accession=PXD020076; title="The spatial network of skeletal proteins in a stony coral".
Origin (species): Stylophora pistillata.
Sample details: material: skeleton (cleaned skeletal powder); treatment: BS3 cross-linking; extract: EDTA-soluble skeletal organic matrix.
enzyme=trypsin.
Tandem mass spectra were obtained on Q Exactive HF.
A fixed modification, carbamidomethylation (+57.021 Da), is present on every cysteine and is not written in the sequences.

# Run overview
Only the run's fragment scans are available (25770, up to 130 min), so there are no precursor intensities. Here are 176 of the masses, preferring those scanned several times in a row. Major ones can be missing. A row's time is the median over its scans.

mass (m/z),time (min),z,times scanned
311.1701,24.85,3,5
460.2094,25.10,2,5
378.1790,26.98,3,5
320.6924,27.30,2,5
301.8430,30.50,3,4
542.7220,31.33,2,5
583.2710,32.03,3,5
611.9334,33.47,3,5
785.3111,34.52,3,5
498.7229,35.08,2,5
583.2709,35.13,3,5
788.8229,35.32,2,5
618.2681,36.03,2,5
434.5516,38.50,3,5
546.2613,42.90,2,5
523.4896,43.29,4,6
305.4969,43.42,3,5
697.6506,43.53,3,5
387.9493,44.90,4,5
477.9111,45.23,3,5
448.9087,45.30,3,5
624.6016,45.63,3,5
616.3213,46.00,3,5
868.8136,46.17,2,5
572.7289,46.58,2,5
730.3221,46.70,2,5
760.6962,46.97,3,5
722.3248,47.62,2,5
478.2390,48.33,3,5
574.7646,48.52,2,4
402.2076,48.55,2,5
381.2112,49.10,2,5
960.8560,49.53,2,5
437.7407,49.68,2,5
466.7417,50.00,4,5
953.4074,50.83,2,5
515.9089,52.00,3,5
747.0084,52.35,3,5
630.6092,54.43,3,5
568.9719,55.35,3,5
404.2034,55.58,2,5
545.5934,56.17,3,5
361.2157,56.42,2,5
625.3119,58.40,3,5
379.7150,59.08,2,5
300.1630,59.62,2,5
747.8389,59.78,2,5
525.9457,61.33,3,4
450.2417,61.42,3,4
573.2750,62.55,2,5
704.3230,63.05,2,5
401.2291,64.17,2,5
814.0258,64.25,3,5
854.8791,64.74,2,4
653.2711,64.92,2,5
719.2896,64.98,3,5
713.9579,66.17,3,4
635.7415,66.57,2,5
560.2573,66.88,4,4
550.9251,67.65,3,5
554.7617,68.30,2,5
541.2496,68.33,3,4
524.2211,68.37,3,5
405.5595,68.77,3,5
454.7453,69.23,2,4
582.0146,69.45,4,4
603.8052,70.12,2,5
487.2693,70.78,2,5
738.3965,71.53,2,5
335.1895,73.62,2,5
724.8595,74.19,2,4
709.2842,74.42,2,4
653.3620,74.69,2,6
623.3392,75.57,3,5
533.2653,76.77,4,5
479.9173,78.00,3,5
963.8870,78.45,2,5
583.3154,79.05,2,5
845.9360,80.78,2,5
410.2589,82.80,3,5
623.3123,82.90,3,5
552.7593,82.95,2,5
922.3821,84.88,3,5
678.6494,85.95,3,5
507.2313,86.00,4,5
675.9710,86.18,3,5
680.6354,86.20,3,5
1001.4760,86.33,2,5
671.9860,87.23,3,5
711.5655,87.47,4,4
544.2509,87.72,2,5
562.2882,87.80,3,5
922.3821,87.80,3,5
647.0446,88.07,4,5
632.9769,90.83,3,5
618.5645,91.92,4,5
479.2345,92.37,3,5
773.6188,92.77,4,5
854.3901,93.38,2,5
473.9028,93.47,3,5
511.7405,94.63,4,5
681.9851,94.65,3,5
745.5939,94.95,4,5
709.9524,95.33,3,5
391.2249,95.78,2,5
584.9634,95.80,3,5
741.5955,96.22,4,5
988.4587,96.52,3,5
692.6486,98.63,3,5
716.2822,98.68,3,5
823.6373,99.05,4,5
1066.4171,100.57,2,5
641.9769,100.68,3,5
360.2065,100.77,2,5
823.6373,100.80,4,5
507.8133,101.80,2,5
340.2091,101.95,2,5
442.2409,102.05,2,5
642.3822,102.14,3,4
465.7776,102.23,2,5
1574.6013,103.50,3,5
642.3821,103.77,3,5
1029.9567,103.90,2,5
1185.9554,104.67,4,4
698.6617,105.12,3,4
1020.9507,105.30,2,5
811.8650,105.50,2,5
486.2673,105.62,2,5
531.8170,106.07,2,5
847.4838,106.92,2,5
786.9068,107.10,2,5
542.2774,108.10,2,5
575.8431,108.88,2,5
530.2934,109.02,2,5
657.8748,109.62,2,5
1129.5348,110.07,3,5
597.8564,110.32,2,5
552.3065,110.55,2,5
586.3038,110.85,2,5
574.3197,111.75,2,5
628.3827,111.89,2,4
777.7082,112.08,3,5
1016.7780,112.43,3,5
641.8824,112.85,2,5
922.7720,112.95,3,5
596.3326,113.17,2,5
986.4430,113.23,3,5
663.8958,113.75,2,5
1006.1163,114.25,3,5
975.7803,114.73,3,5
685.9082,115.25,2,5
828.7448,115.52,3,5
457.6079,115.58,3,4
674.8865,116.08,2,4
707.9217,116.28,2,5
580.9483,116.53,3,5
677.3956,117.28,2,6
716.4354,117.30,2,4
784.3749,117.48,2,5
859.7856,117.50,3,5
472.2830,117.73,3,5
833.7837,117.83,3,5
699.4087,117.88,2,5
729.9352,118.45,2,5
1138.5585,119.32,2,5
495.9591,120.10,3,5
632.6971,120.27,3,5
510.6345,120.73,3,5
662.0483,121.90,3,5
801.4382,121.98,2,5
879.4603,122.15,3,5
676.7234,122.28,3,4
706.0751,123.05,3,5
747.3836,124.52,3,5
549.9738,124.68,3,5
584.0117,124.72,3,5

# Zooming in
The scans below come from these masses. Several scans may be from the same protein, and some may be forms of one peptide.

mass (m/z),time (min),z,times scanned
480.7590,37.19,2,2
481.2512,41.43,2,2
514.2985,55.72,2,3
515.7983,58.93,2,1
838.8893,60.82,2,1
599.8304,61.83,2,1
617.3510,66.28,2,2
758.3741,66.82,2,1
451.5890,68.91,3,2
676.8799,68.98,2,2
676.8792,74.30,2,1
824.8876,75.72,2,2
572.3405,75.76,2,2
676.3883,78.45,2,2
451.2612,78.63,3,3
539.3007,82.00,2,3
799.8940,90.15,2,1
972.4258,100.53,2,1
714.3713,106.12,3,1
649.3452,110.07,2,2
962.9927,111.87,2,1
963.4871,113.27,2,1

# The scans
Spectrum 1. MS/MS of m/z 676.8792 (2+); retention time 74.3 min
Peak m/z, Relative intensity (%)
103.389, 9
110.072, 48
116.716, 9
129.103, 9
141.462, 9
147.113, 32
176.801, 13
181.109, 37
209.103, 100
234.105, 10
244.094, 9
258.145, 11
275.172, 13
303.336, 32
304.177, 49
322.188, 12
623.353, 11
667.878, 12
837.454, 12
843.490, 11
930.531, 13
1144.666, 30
What each peak is: 147.113 = y1, 275.172 = y2, 843.490 = y7, 930.531 = y8, 1144.666 = y10, 209.103 = b2, 322.188 = b3, 623.353 = b6, 837.454 = b8, 129.103 = y1-H2O, 258.145 = y2-NH3, 304.177 = b3-H2O, 181.109 = a2, 667.878 = p-H2O²⁺, 244.094 = int. N[+0.9840]Q, 110.072 = immonium H
Putative peptide: HALTSLVN[+0.9840]QIQK (prob. 90%) or HALTSLVNQ[+0.9840]IQK (prob. 5%)

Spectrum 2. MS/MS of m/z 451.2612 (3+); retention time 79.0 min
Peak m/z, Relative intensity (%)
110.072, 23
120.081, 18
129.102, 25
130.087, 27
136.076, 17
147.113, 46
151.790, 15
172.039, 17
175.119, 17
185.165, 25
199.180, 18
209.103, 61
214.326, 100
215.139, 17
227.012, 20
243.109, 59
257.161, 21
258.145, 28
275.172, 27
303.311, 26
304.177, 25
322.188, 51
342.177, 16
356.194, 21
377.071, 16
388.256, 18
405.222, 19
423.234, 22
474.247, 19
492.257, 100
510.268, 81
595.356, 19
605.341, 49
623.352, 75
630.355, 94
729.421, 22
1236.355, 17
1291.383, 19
Compared with scan 1, the neutral mass is about 0.98 Da lighter. Recurring here: scan 1's b2, b3, b6, y1 and y2.
What each peak is: 147.113 = y1, 275.172 = y2, 388.256 = y3, 630.355 = y5, 729.421 = y6, 209.103 = b2, 322.188 = b3, 423.234 = b4, 510.268 = b5, 623.352 = b6, 129.102 = y1-H2O, 130.087 = y1-NH3, 257.161 = y2-H2O, 258.145 = y2-NH3, 304.177 = b3-H2O, 405.222 = b4-H2O, 492.257 = b5-H2O, 605.341 = b6-H2O, 474.247 = b9-NH3²⁺, 595.356 = a6, 215.139 = int. LT, 243.109 = int. NQ, 342.177 = int. VNQ, 356.194 = int. NQI, 110.072 = immonium H
Putative peptide: HALTSLVNQIQK (prob. 99%)

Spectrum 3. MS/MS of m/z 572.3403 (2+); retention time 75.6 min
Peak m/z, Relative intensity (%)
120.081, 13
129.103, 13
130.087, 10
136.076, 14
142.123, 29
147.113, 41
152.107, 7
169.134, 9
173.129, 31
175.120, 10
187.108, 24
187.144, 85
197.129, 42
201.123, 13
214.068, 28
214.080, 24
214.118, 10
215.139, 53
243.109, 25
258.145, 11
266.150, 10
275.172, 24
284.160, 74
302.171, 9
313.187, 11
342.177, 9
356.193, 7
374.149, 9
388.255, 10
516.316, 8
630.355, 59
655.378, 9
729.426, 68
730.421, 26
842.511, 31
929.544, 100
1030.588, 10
Relative to scan 2, the neutral mass is about 208.10 Da lighter. Recurring here: that scan's y1, y2, y3, y5 and y6. Moved by the same mass: that scan's b4 to 215.139 (b2 here), b5 to 302.171 (b3 here).
What each peak is: 147.113 = y1, 275.172 = y2, 388.255 = y3, 516.316 = y4, 630.355 = y5, 729.426 = y6, 842.511 = y7, 929.544 = y8, 1030.588 = y9, 215.139 = b2, 302.171 = b3, 129.103 = y1-H2O, 130.087 = y1-NH3, 258.145 = y2-NH3, 197.129 = b2-H2O, 284.160 = b3-H2O, 187.144 = a2, 173.129 = int. SL-CO, 201.123 = int. SL, 214.118 = int. VN, 243.109 = int. NQ, 342.177 = int. VNQ, 356.193 = int. NQI
Putative peptide: LTSLVNQIQK (prob. 99%)

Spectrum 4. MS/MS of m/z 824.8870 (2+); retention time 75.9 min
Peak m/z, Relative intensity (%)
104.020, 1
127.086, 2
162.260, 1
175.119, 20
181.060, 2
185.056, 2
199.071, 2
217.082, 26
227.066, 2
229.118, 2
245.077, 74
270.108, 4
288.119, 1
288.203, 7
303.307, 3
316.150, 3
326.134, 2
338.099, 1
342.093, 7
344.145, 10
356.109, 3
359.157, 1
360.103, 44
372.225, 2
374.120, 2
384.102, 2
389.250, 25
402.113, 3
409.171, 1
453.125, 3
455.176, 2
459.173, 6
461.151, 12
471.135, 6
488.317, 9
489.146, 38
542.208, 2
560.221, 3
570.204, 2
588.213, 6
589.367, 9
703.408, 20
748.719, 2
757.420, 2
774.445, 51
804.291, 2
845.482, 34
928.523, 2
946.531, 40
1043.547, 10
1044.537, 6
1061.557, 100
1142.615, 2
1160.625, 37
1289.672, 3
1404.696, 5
What each peak is: 175.119 = y1, 288.203 = y2, 389.250 = y3, 488.317 = y4, 589.367 = y5, 703.408 = y6, 774.445 = y7, 845.482 = y8, 946.531 = y9, 1061.557 = y10, 1160.625 = y11, 1289.672 = y12, 1404.696 = y13, 245.077 = b2, 360.103 = b3, 489.146 = b4, 588.213 = b5, 804.291 = b7, 372.225 = y3-NH3, 757.420 = y7-NH3, 928.523 = y9-H2O, 1043.547 = y10-H2O, 1044.537 = y10-NH3, 1142.615 = y11-H2O, 227.066 = b2-H2O, 342.093 = b3-H2O, 471.135 = b4-H2O, 570.204 = b5-H2O, 217.082 = a2, 461.151 = a4, 560.221 = a5, 229.118 = int. EV, 270.108 = int. DTA-H2O, 288.119 = int. DTA, 316.150 = int. VDT, 326.134 = int. DEV-H2O, 344.145 = int. DEV, 356.109 = int. EDE-H2O, 359.157 = int. DTAA, 374.120 = int. EDE, 459.173 = int. DEVD
Putative peptide: DEDEVDTAANTVTIR (prob. 99%)

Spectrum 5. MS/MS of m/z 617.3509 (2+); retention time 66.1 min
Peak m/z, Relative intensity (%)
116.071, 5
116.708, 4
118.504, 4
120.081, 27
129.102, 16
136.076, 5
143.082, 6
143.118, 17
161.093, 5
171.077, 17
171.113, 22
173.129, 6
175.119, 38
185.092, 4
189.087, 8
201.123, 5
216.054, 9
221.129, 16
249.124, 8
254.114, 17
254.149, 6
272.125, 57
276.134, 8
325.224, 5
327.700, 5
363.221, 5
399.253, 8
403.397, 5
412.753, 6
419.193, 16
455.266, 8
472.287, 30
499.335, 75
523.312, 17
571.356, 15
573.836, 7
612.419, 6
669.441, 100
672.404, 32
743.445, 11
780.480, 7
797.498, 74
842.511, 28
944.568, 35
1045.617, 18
What each peak is: 175.119 = y1, 499.335 = y4, 612.419 = y5, 669.441 = y6, 797.498 = y7, 399.253 = y7²⁺, 944.568 = y8, 1045.617 = y9, 523.312 = y9²⁺, 573.836 = y10²⁺, 189.087 = b2, 780.480 = y7-NH3, 171.077 = b2-H2O, 272.125 = b3-H2O, 419.193 = b4-H2O, 161.093 = a2, 143.118 = int. GL-CO, 171.113 = int. GL, 221.129 = int. TF-CO, 249.124 = int. TF, 276.134 = int. FQ, 325.224 = int. PVK, 120.081 = immonium F
Putative peptide: STTFQGLPVKR (prob. 99%)

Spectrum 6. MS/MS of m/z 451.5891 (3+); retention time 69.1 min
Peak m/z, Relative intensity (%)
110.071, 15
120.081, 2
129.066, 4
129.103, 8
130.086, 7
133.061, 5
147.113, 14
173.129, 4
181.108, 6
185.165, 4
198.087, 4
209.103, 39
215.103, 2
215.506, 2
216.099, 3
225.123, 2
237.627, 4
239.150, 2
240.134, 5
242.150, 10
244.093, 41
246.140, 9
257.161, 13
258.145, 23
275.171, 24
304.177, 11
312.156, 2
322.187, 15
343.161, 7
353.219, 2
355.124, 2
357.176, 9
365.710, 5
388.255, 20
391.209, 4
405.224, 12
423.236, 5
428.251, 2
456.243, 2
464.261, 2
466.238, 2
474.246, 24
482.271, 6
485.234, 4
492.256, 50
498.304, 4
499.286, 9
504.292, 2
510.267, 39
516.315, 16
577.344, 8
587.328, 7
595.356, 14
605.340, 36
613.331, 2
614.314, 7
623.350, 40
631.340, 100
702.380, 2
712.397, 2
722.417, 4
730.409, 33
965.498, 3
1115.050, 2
Same neutral mass as scan 1, in a different charge state, but 5 min earlier. Shared peaks include that scan's b2, b3, b6, y1 and y2.
What each peak is: 147.113 = y1, 275.171 = y2, 388.255 = y3, 516.315 = y4, 631.340 = y5, 730.409 = y6, 365.710 = y6²⁺, 209.103 = b2, 322.187 = b3, 423.236 = b4, 510.267 = b5, 623.350 = b6, 722.417 = b7, 965.498 = b9, 129.103 = y1-H2O, 130.086 = y1-NH3, 257.161 = y2-H2O, 258.145 = y2-NH3, 498.304 = y4-H2O, 499.286 = y4-NH3, 614.314 = y5-NH3, 304.177 = b3-H2O, 405.224 = b4-H2O, 492.256 = b5-H2O, 605.340 = b6-H2O, 474.246 = b9-H2O²⁺, 181.108 = a2, 482.271 = a5, 595.356 = a6, 215.103 = int. VN[+0.9840], 216.099 = int. N[+0.9840]Q-CO, 242.150 = int. QI, 244.093 = int. N[+0.9840]Q, 343.161 = int. VN[+0.9840]Q, 357.176 = int. N[+0.9840]QI, 456.243 = int. LVN[+0.9840]Q, 485.234 = int. N[+0.9840]QIQ, 110.071 = immonium H
Putative peptide: HALTSLVN[+0.9840]QIQK (prob. 99%)

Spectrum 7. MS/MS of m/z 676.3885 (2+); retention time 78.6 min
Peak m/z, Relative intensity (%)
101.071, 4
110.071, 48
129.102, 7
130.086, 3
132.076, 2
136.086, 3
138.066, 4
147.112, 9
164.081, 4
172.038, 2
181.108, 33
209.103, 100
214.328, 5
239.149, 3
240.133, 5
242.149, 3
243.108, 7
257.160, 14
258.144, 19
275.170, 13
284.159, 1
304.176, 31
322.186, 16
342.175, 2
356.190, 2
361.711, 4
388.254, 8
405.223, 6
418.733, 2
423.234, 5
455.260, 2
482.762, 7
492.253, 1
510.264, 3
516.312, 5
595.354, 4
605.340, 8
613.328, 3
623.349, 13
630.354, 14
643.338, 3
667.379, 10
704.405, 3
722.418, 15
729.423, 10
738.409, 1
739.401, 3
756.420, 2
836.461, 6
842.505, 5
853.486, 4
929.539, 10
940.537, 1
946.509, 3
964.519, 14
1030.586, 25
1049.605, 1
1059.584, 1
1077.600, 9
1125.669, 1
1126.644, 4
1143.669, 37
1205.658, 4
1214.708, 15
Same neutral mass as scan 2, at another charge and at about the same time. Shared peaks include that scan's b4, b5, b6, y1, y2, y3, y5 and y6.
What each peak is: 147.112 = y1, 275.170 = y2, 388.254 = y3, 516.312 = y4, 630.354 = y5, 729.423 = y6, 842.505 = y7, 929.539 = y8, 1030.586 = y9, 1143.669 = y10, 1214.708 = y11, 209.103 = b2, 322.186 = b3, 423.234 = b4, 510.264 = b5, 623.349 = b6, 722.418 = b7, 361.711 = b7²⁺, 836.461 = b8, 418.733 = b8²⁺, 964.519 = b9, 482.762 = b9²⁺, 1077.600 = b10, 1205.658 = b11, 129.102 = y1-H2O, 130.086 = y1-NH3, 257.160 = y2-H2O, 258.144 = y2-NH3, 613.328 = y5-NH3, 1126.644 = y10-NH3, 304.176 = b3-H2O, 405.223 = b4-H2O, 492.253 = b5-H2O, 605.340 = b6-H2O, 704.405 = b7-H2O, 946.509 = b9-H2O, 1059.584 = b10-H2O, 181.108 = a2, 595.354 = a6, 1049.605 = a10, 667.379 = p-H2O²⁺, 242.149 = int. QI, 243.108 = int. NQ, 342.175 = int. VNQ, 356.190 = int. NQI, 455.260 = int. LVNQ, 101.071 = immonium Q, 110.071 = immonium H
Putative peptide: HALTSLVNQIQK (prob. 99%)

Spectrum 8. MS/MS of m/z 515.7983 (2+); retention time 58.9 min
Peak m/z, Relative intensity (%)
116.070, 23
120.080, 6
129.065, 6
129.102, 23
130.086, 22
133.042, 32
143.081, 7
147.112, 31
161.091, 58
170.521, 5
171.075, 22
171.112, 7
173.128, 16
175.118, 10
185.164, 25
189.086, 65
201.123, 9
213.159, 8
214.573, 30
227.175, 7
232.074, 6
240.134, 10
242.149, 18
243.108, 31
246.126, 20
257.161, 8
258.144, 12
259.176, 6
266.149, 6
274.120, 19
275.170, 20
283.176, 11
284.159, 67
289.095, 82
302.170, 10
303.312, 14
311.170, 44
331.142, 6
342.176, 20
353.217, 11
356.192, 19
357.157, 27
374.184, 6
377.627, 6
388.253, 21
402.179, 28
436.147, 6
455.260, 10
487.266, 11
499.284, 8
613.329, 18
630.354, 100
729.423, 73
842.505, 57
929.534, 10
Relative to scan 3, the neutral mass is about 113.08 Da lighter. Recurring here: that scan's y1, y2, y3, y5, y6, y7 and y8. Moved by the same mass: scan 3's b3 to 189.086 (b2 here).
What each peak is: 147.112 = y1, 275.170 = y2, 388.253 = y3, 630.354 = y5, 729.423 = y6, 842.505 = y7, 929.534 = y8, 189.086 = b2, 302.170 = b3, 129.102 = y1-H2O, 130.086 = y1-NH3, 257.161 = y2-H2O, 258.144 = y2-NH3, 499.284 = y4-NH3, 613.329 = y5-NH3, 171.075 = b2-H2O, 284.159 = b3-H2O, 161.091 = a2, 173.128 = int. SL-CO, 185.164 = int. LV-CO, 201.123 = int. SL, 213.159 = int. LV, 242.149 = int. QI, 243.108 = int. NQ, 342.176 = int. VNQ, 356.192 = int. NQI, 455.260 = int. LVNQ
Putative peptide: TSLVNQIQK (prob. 99%)

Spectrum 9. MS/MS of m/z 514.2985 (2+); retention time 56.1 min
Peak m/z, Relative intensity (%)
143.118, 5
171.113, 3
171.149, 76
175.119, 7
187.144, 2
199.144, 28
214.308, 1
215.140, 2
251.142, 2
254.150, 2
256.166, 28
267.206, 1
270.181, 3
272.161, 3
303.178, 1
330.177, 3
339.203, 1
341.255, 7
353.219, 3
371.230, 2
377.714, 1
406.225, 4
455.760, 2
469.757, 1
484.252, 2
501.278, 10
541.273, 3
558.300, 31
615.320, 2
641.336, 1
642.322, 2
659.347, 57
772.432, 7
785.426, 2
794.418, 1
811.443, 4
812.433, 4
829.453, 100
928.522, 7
What each peak is: 175.119 = y1, 303.178 = y2, 501.278 = y4, 558.300 = y5, 659.347 = y6, 330.177 = y6²⁺, 772.432 = y7, 829.453 = y8, 928.522 = y9, 199.144 = b2, 256.166 = b3, 484.252 = y4-NH3, 541.273 = y5-NH3, 641.336 = y6-H2O, 642.322 = y6-NH3, 377.714 = y7-H2O²⁺, 811.443 = y8-H2O, 812.433 = y8-NH3, 406.225 = y8-H2O²⁺, 455.760 = y9-H2O²⁺, 171.149 = a2, 143.118 = int. GL-CO, 171.113 = int. GL, 187.144 = int. LT-CO, 215.140 = int. LT, 254.150 = int. GLT-H2O, 270.181 = int. VGL, 272.161 = int. GLT, 371.230 = int. VGLT
Putative peptide: VVGLTGPTQR (prob. 99%)

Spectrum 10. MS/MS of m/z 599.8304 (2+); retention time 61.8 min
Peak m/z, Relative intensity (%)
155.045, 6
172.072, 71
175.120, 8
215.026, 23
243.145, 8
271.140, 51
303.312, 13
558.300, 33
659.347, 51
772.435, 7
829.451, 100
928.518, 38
Against scan 9, the neutral mass is about 171.06 Da heavier. The peaks in common include scan 9's y1, y5, y6, y7, y8 and y9.
What each peak is: 175.120 = y1, 558.300 = y5, 659.347 = y6, 772.435 = y7, 829.451 = y8, 928.518 = y9, 172.072 = b2, 271.140 = b3, 155.045 = b2-NH3, 243.145 = a3
Putative peptide: GNVVGLTGPTQR (prob. 99%)

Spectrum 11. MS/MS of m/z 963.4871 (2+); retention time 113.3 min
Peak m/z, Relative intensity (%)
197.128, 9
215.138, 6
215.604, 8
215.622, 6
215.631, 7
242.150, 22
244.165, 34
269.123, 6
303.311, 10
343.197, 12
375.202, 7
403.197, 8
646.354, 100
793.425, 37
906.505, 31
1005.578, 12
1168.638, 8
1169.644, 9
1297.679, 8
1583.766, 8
What each peak is: 244.165 = y2, 646.354 = y6, 793.425 = y7, 906.505 = y8, 1005.578 = y9, 1168.638 = y10, 1297.679 = y11, 1583.766 = y14, 242.150 = b3, 343.197 = b4, 197.128 = int. LT-H2O, 215.138 = int. LT, 403.197 = int. FPTG, 1169.644 = y10 M+1
Putative peptide: GALTGNN[+0.9840]EYVLFPTGFPK (prob. 45%) or GALTGN[+0.9840]NEYVLFPTGFPK (prob. 45%)

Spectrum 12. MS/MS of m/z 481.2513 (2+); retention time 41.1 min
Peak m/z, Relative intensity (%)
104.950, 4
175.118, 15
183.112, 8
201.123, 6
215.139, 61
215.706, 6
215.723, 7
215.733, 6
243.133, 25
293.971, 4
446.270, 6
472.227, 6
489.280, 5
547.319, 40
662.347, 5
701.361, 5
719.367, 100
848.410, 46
What each peak is: 175.118 = y1, 446.270 = y4, 547.319 = y5, 662.347 = y6, 719.367 = y7, 848.410 = y8, 243.133 = b2, 701.361 = y7-H2O, 215.139 = a2
Putative peptide: IEGN[+0.9840]TGTIR (prob. 99%)

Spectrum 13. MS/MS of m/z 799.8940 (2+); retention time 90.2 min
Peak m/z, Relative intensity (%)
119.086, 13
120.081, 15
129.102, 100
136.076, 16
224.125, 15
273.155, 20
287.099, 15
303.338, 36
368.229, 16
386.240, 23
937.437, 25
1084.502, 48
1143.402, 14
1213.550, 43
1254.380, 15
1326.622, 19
What each peak is: 937.437 = y8, 1084.502 = y9, 1213.550 = y10, 1326.622 = y11, 273.155 = b3, 386.240 = b4, 368.229 = b4-H2O, 120.081 = immonium F
Putative peptide: SGKIEFGN[+0.9840]ETFNVR (prob. 70%) or SGKIEFGNETFN[+0.9840]VR (prob. 10%) or anything else (prob. 20%)

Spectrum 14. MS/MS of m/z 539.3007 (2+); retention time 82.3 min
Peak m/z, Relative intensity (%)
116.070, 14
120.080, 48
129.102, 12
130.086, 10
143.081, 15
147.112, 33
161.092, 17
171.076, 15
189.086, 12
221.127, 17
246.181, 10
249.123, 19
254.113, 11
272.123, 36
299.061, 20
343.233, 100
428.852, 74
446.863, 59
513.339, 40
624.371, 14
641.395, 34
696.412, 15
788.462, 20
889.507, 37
Relative to scan 5, the neutral mass is about 156.10 Da lighter. Shared peaks include scan 5's b2. Shifted by that mass: that scan's y4 to 343.233 (y3 here), y6 to 513.339 (y5 here), y7 to 641.395 (y6 here), y8 to 788.462 (y7 here), y9 to 889.507 (y8 here).
What each peak is: 147.112 = y1, 246.181 = y2, 343.233 = y3, 513.339 = y5, 641.395 = y6, 788.462 = y7, 889.507 = y8, 189.086 = b2, 129.102 = y1-H2O, 130.086 = y1-NH3, 624.371 = y6-NH3, 171.076 = b2-H2O, 272.123 = b3-H2O, 161.092 = a2, 221.127 = int. TF-CO, 249.123 = int. TF, 120.080 = immonium F
Putative peptide: STTFQGLPVK (prob. 99%)

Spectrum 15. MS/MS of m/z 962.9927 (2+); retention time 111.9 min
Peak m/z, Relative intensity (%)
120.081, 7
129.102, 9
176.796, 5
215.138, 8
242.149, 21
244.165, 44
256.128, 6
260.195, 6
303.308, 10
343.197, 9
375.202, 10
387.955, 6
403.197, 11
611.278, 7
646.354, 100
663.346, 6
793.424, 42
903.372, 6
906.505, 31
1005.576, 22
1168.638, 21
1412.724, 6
What each peak is: 244.165 = y2, 646.354 = y6, 793.424 = y7, 906.505 = y8, 1005.576 = y9, 1168.638 = y10, 242.149 = b3, 343.197 = b4, 129.102 = y1-H2O, 611.278 = b7-NH3, 215.138 = int. LT, 256.128 = int. PTG, 403.197 = int. FPTG, 120.081 = immonium F
Putative peptide: GALTGNNEYVLFPTGFPK (prob. 90%)

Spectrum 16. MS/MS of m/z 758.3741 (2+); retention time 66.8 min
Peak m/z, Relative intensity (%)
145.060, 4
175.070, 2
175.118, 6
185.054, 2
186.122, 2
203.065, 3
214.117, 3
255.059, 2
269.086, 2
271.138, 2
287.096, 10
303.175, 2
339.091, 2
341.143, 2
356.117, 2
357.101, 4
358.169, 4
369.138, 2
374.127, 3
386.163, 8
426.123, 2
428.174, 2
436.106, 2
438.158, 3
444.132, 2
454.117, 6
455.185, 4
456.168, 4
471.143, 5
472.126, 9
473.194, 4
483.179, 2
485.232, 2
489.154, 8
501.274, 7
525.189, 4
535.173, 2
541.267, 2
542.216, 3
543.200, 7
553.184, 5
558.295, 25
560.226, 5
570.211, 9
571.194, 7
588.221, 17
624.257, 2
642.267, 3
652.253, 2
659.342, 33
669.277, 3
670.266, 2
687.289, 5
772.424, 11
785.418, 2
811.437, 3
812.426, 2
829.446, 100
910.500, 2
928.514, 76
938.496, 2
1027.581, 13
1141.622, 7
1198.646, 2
Relative to scan 10, the neutral mass is about 317.09 Da heavier. Shared peaks include that scan's y1, y5, y6, y7, y8 and y9. Moved by the same mass: scan 10's b2 to 489.154 (b5 here), b3 to 588.221 (b6 here).
What each peak is: 175.118 = y1, 303.175 = y2, 501.274 = y4, 558.295 = y5, 659.342 = y6, 772.424 = y7, 829.446 = y8, 928.514 = y9, 1027.581 = y10, 1141.622 = y11, 1198.646 = y12, 203.065 = b2, 489.154 = b5, 588.221 = b6, 687.289 = b7, 541.267 = y5-NH3, 811.437 = y8-H2O, 812.426 = y8-NH3, 910.500 = y9-H2O, 185.054 = b2-H2O, 357.101 = b4-H2O, 471.143 = b5-H2O, 472.126 = b5-NH3, 570.211 = b6-H2O, 571.194 = b6-NH3, 669.277 = b7-H2O, 670.266 = b7-NH3, 175.070 = a2, 560.226 = a6, 186.122 = int. NV-CO, 214.117 = int. NV, 271.138 = int. GNV, 287.096 = int. N[+0.9840]GN, 374.127 = int. SN[+0.9840]GN, 386.163 = int. N[+0.9840]GNV
Putative peptide: DSN[+0.9840]GNVVGLTGPTQR (prob. 98%)

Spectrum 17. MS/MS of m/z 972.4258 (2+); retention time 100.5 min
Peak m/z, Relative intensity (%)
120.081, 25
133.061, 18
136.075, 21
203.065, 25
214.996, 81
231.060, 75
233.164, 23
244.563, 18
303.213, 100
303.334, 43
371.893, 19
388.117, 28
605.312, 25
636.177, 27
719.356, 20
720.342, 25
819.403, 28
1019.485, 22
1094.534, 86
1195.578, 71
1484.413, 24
What each peak is: 605.312 = y5, 720.342 = y6, 819.403 = y7, 1094.534 = y9, 1195.578 = y10, 231.060 = b2, 636.177 = b5, 203.065 = a2, 120.081 = immonium F
Putative peptide: DDEEM[+15.9949]LTFQVDSLEEK (prob. 90%)

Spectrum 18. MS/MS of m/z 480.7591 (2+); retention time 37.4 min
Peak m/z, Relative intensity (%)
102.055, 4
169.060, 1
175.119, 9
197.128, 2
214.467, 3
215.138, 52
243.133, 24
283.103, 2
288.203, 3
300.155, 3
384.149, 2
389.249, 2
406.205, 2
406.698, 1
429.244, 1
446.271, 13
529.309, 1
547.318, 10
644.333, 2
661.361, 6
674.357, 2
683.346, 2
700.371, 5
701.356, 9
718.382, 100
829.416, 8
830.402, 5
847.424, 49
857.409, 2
Relative to scan 12, the neutral mass is about 0.98 Da lighter. Shared peaks include scan 12's b2, y1, y4 and y5. Shifted by that mass: that scan's y6 to 661.361, y7 to 718.382, y8 to 847.424.
What each peak is: 175.119 = y1, 288.203 = y2, 389.249 = y3, 446.271 = y4, 547.318 = y5, 661.361 = y6, 718.382 = y7, 847.424 = y8, 243.133 = b2, 300.155 = b3, 429.244 = y4-NH3, 529.309 = y5-H2O, 644.333 = y6-NH3, 700.371 = y7-H2O, 701.356 = y7-NH3, 829.416 = y8-H2O, 830.402 = y8-NH3, 215.138 = a2, 102.055 = immonium E
Putative peptide: IEGNTGTIR (prob. 99%)

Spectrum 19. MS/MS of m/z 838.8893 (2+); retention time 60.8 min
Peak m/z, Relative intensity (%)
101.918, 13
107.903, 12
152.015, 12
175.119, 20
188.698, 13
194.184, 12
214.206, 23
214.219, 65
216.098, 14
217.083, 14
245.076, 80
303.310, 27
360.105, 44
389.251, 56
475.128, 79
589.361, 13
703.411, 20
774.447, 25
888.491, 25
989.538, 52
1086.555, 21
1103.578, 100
What each peak is: 175.119 = y1, 389.251 = y3, 589.361 = y5, 703.411 = y6, 774.447 = y7, 888.491 = y8, 989.538 = y9, 1103.578 = y10, 245.076 = b2, 360.105 = b3, 475.128 = b4, 1086.555 = y10-NH3, 217.083 = a2, 216.098 = int. NT
Putative peptide: DEDDVNTNANTVTIR (prob. 99%)

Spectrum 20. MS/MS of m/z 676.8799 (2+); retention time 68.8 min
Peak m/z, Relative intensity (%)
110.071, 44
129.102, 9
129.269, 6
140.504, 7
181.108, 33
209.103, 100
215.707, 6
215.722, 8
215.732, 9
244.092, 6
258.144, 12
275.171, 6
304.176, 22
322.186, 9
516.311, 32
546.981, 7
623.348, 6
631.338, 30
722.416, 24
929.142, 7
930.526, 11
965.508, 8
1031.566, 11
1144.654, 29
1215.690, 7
Same neutral mass as scan 6, at another charge and at about the same time. The peaks in common include scan 6's b2, b3, b6, b7, b9, y2, y4 and y5.
What each peak is: 275.171 = y2, 516.311 = y4, 631.338 = y5, 930.526 = y8, 1031.566 = y9, 1144.654 = y10, 1215.690 = y11, 209.103 = b2, 322.186 = b3, 623.348 = b6, 722.416 = b7, 965.508 = b9, 129.102 = y1-H2O, 258.144 = y2-NH3, 304.176 = b3-H2O, 181.108 = a2, 244.092 = int. N[+0.9840]Q, 110.071 = immonium H
Putative peptide: HALTSLVN[+0.9840]QIQK (prob. 95%)

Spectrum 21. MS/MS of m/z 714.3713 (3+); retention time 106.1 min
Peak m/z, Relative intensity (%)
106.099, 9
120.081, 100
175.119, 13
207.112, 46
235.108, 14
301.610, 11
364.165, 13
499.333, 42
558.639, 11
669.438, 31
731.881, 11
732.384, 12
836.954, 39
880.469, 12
What each peak is: 175.119 = y1, 499.333 = y4, 669.438 = y6, 731.881 = y13²⁺, 836.954 = y15²⁺, 880.469 = y16²⁺, 235.108 = b2, 364.165 = b3-H2O, 207.112 = a2, 120.081 = immonium F, 732.384 = y13²⁺ M+1
Putative peptide: FSFSPLNN[+0.9840]STTFQGLPVKR (prob. 40%) or FSFSPLN[+0.9840]NSTTFQGLPVKR (prob. 35%) or FSFSPLNNSTTFQ[+0.9840]GLPVKR (prob. 10%) or anything else (prob. 15%)

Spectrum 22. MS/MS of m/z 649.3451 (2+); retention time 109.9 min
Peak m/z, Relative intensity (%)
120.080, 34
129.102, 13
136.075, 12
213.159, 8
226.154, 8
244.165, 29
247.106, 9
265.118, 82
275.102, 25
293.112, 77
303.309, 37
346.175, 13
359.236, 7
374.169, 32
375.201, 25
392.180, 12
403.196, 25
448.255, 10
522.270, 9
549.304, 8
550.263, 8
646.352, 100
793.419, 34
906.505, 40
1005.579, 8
Against scan 15, the neutral mass is about 627.30 Da lighter. Recurring here: scan 15's y2, y6, y7, y8 and y9.
What each peak is: 244.165 = y2, 448.255 = y4, 549.304 = y5, 646.352 = y6, 793.419 = y7, 906.505 = y8, 1005.579 = y9, 293.112 = b2, 392.180 = b3, 129.102 = y1-H2O, 226.154 = y2-H2O, 275.102 = b2-H2O, 374.169 = b3-H2O, 265.118 = a2, 213.159 = int. VL, 346.175 = int. FPT, 403.196 = int. FPTG, 120.080 = immonium F, 136.075 = immonium Y
Putative peptide: EYVLFPTGFPK (prob. 99%)

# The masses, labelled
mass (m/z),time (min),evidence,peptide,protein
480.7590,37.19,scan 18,IEGNTGTIR,Uncharacterized protein (A0A2B4SPA7)
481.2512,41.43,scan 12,IEGN[+0.9840]TGTIR,Uncharacterized protein (A0A2B4SPA7)
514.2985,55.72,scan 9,VVGLTGPTQR,Uncharacterized protein (A0A2B4SPA7)
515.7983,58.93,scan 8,TSLVNQIQK,Uncharacterized protein (A0A2B4SPA7)
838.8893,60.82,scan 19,DEDDVNTNANTVTIR,Uncharacterized protein (A0A2B4SPA7)
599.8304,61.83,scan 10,GNVVGLTGPTQR,Uncharacterized protein (A0A2B4SPA7)
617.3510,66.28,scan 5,STTFQGLPVKR,Uncharacterized protein (A0A2B4SPA7)
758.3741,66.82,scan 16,DSN[+0.9840]GNVVGLTGPTQR,Uncharacterized protein (A0A2B4SPA7)
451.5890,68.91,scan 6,HALTSLVN[+0.9840]QIQK,Uncharacterized protein (A0A2B4SPA7)
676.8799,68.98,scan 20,HALTSLVN[+0.9840]QIQK,Uncharacterized protein (A0A2B4SPA7)
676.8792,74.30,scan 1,HALTSLVN[+0.9840]QIQK (site uncertain),Uncharacterized protein (A0A2B4SPA7)
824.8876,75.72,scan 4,DEDEVDTAANTVTIR,Uncharacterized protein (A0A2B4SPA7)
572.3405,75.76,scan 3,LTSLVNQIQK,Uncharacterized protein (A0A2B4SPA7)
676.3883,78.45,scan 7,HALTSLVNQIQK,Uncharacterized protein (A0A2B4SPA7)
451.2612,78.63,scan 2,HALTSLVNQIQK,Uncharacterized protein (A0A2B4SPA7)
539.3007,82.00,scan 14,STTFQGLPVK,Uncharacterized protein (A0A2B4SPA7)
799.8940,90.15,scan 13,SGKIEFGN[+0.9840]ETFNVR (uncertain),"Uncharacterized protein (A0A2B4SPA7), if the peptide is right"
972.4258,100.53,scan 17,DDEEM[+15.9949]LTFQVDSLEEK,Uncharacterized protein (A0A2B4SPA7)
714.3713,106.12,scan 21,FSFSPLNN[+0.9840]STTFQGLPVKR (site uncertain),Uncharacterized protein (A0A2B4SPA7)
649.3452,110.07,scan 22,EYVLFPTGFPK,Uncharacterized protein (A0A2B4SPA7)
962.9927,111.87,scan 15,GALTGNNEYVLFPTGFPK,Uncharacterized protein (A0A2B4SPA7)
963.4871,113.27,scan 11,GALTGNN[+0.9840]EYVLFPTGFPK (uncertain),Uncharacterized protein (A0A2B4SPA7)

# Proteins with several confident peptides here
- Scans 1, 2, 3, 4, 5, 6, 7, 8, 9, 10, 11, 12, 14, 15, 16, 17, 18, 19, 20, 21 and 22: 15 peptides of Uncharacterized protein (AWC38_SpisGene4292, A0A2B4SPA7). These scans cover residues 29-43, 51-59, 265-279, 315-345, 347-377 and 506-523 of its 587 residues. Scan 13 may belong here too.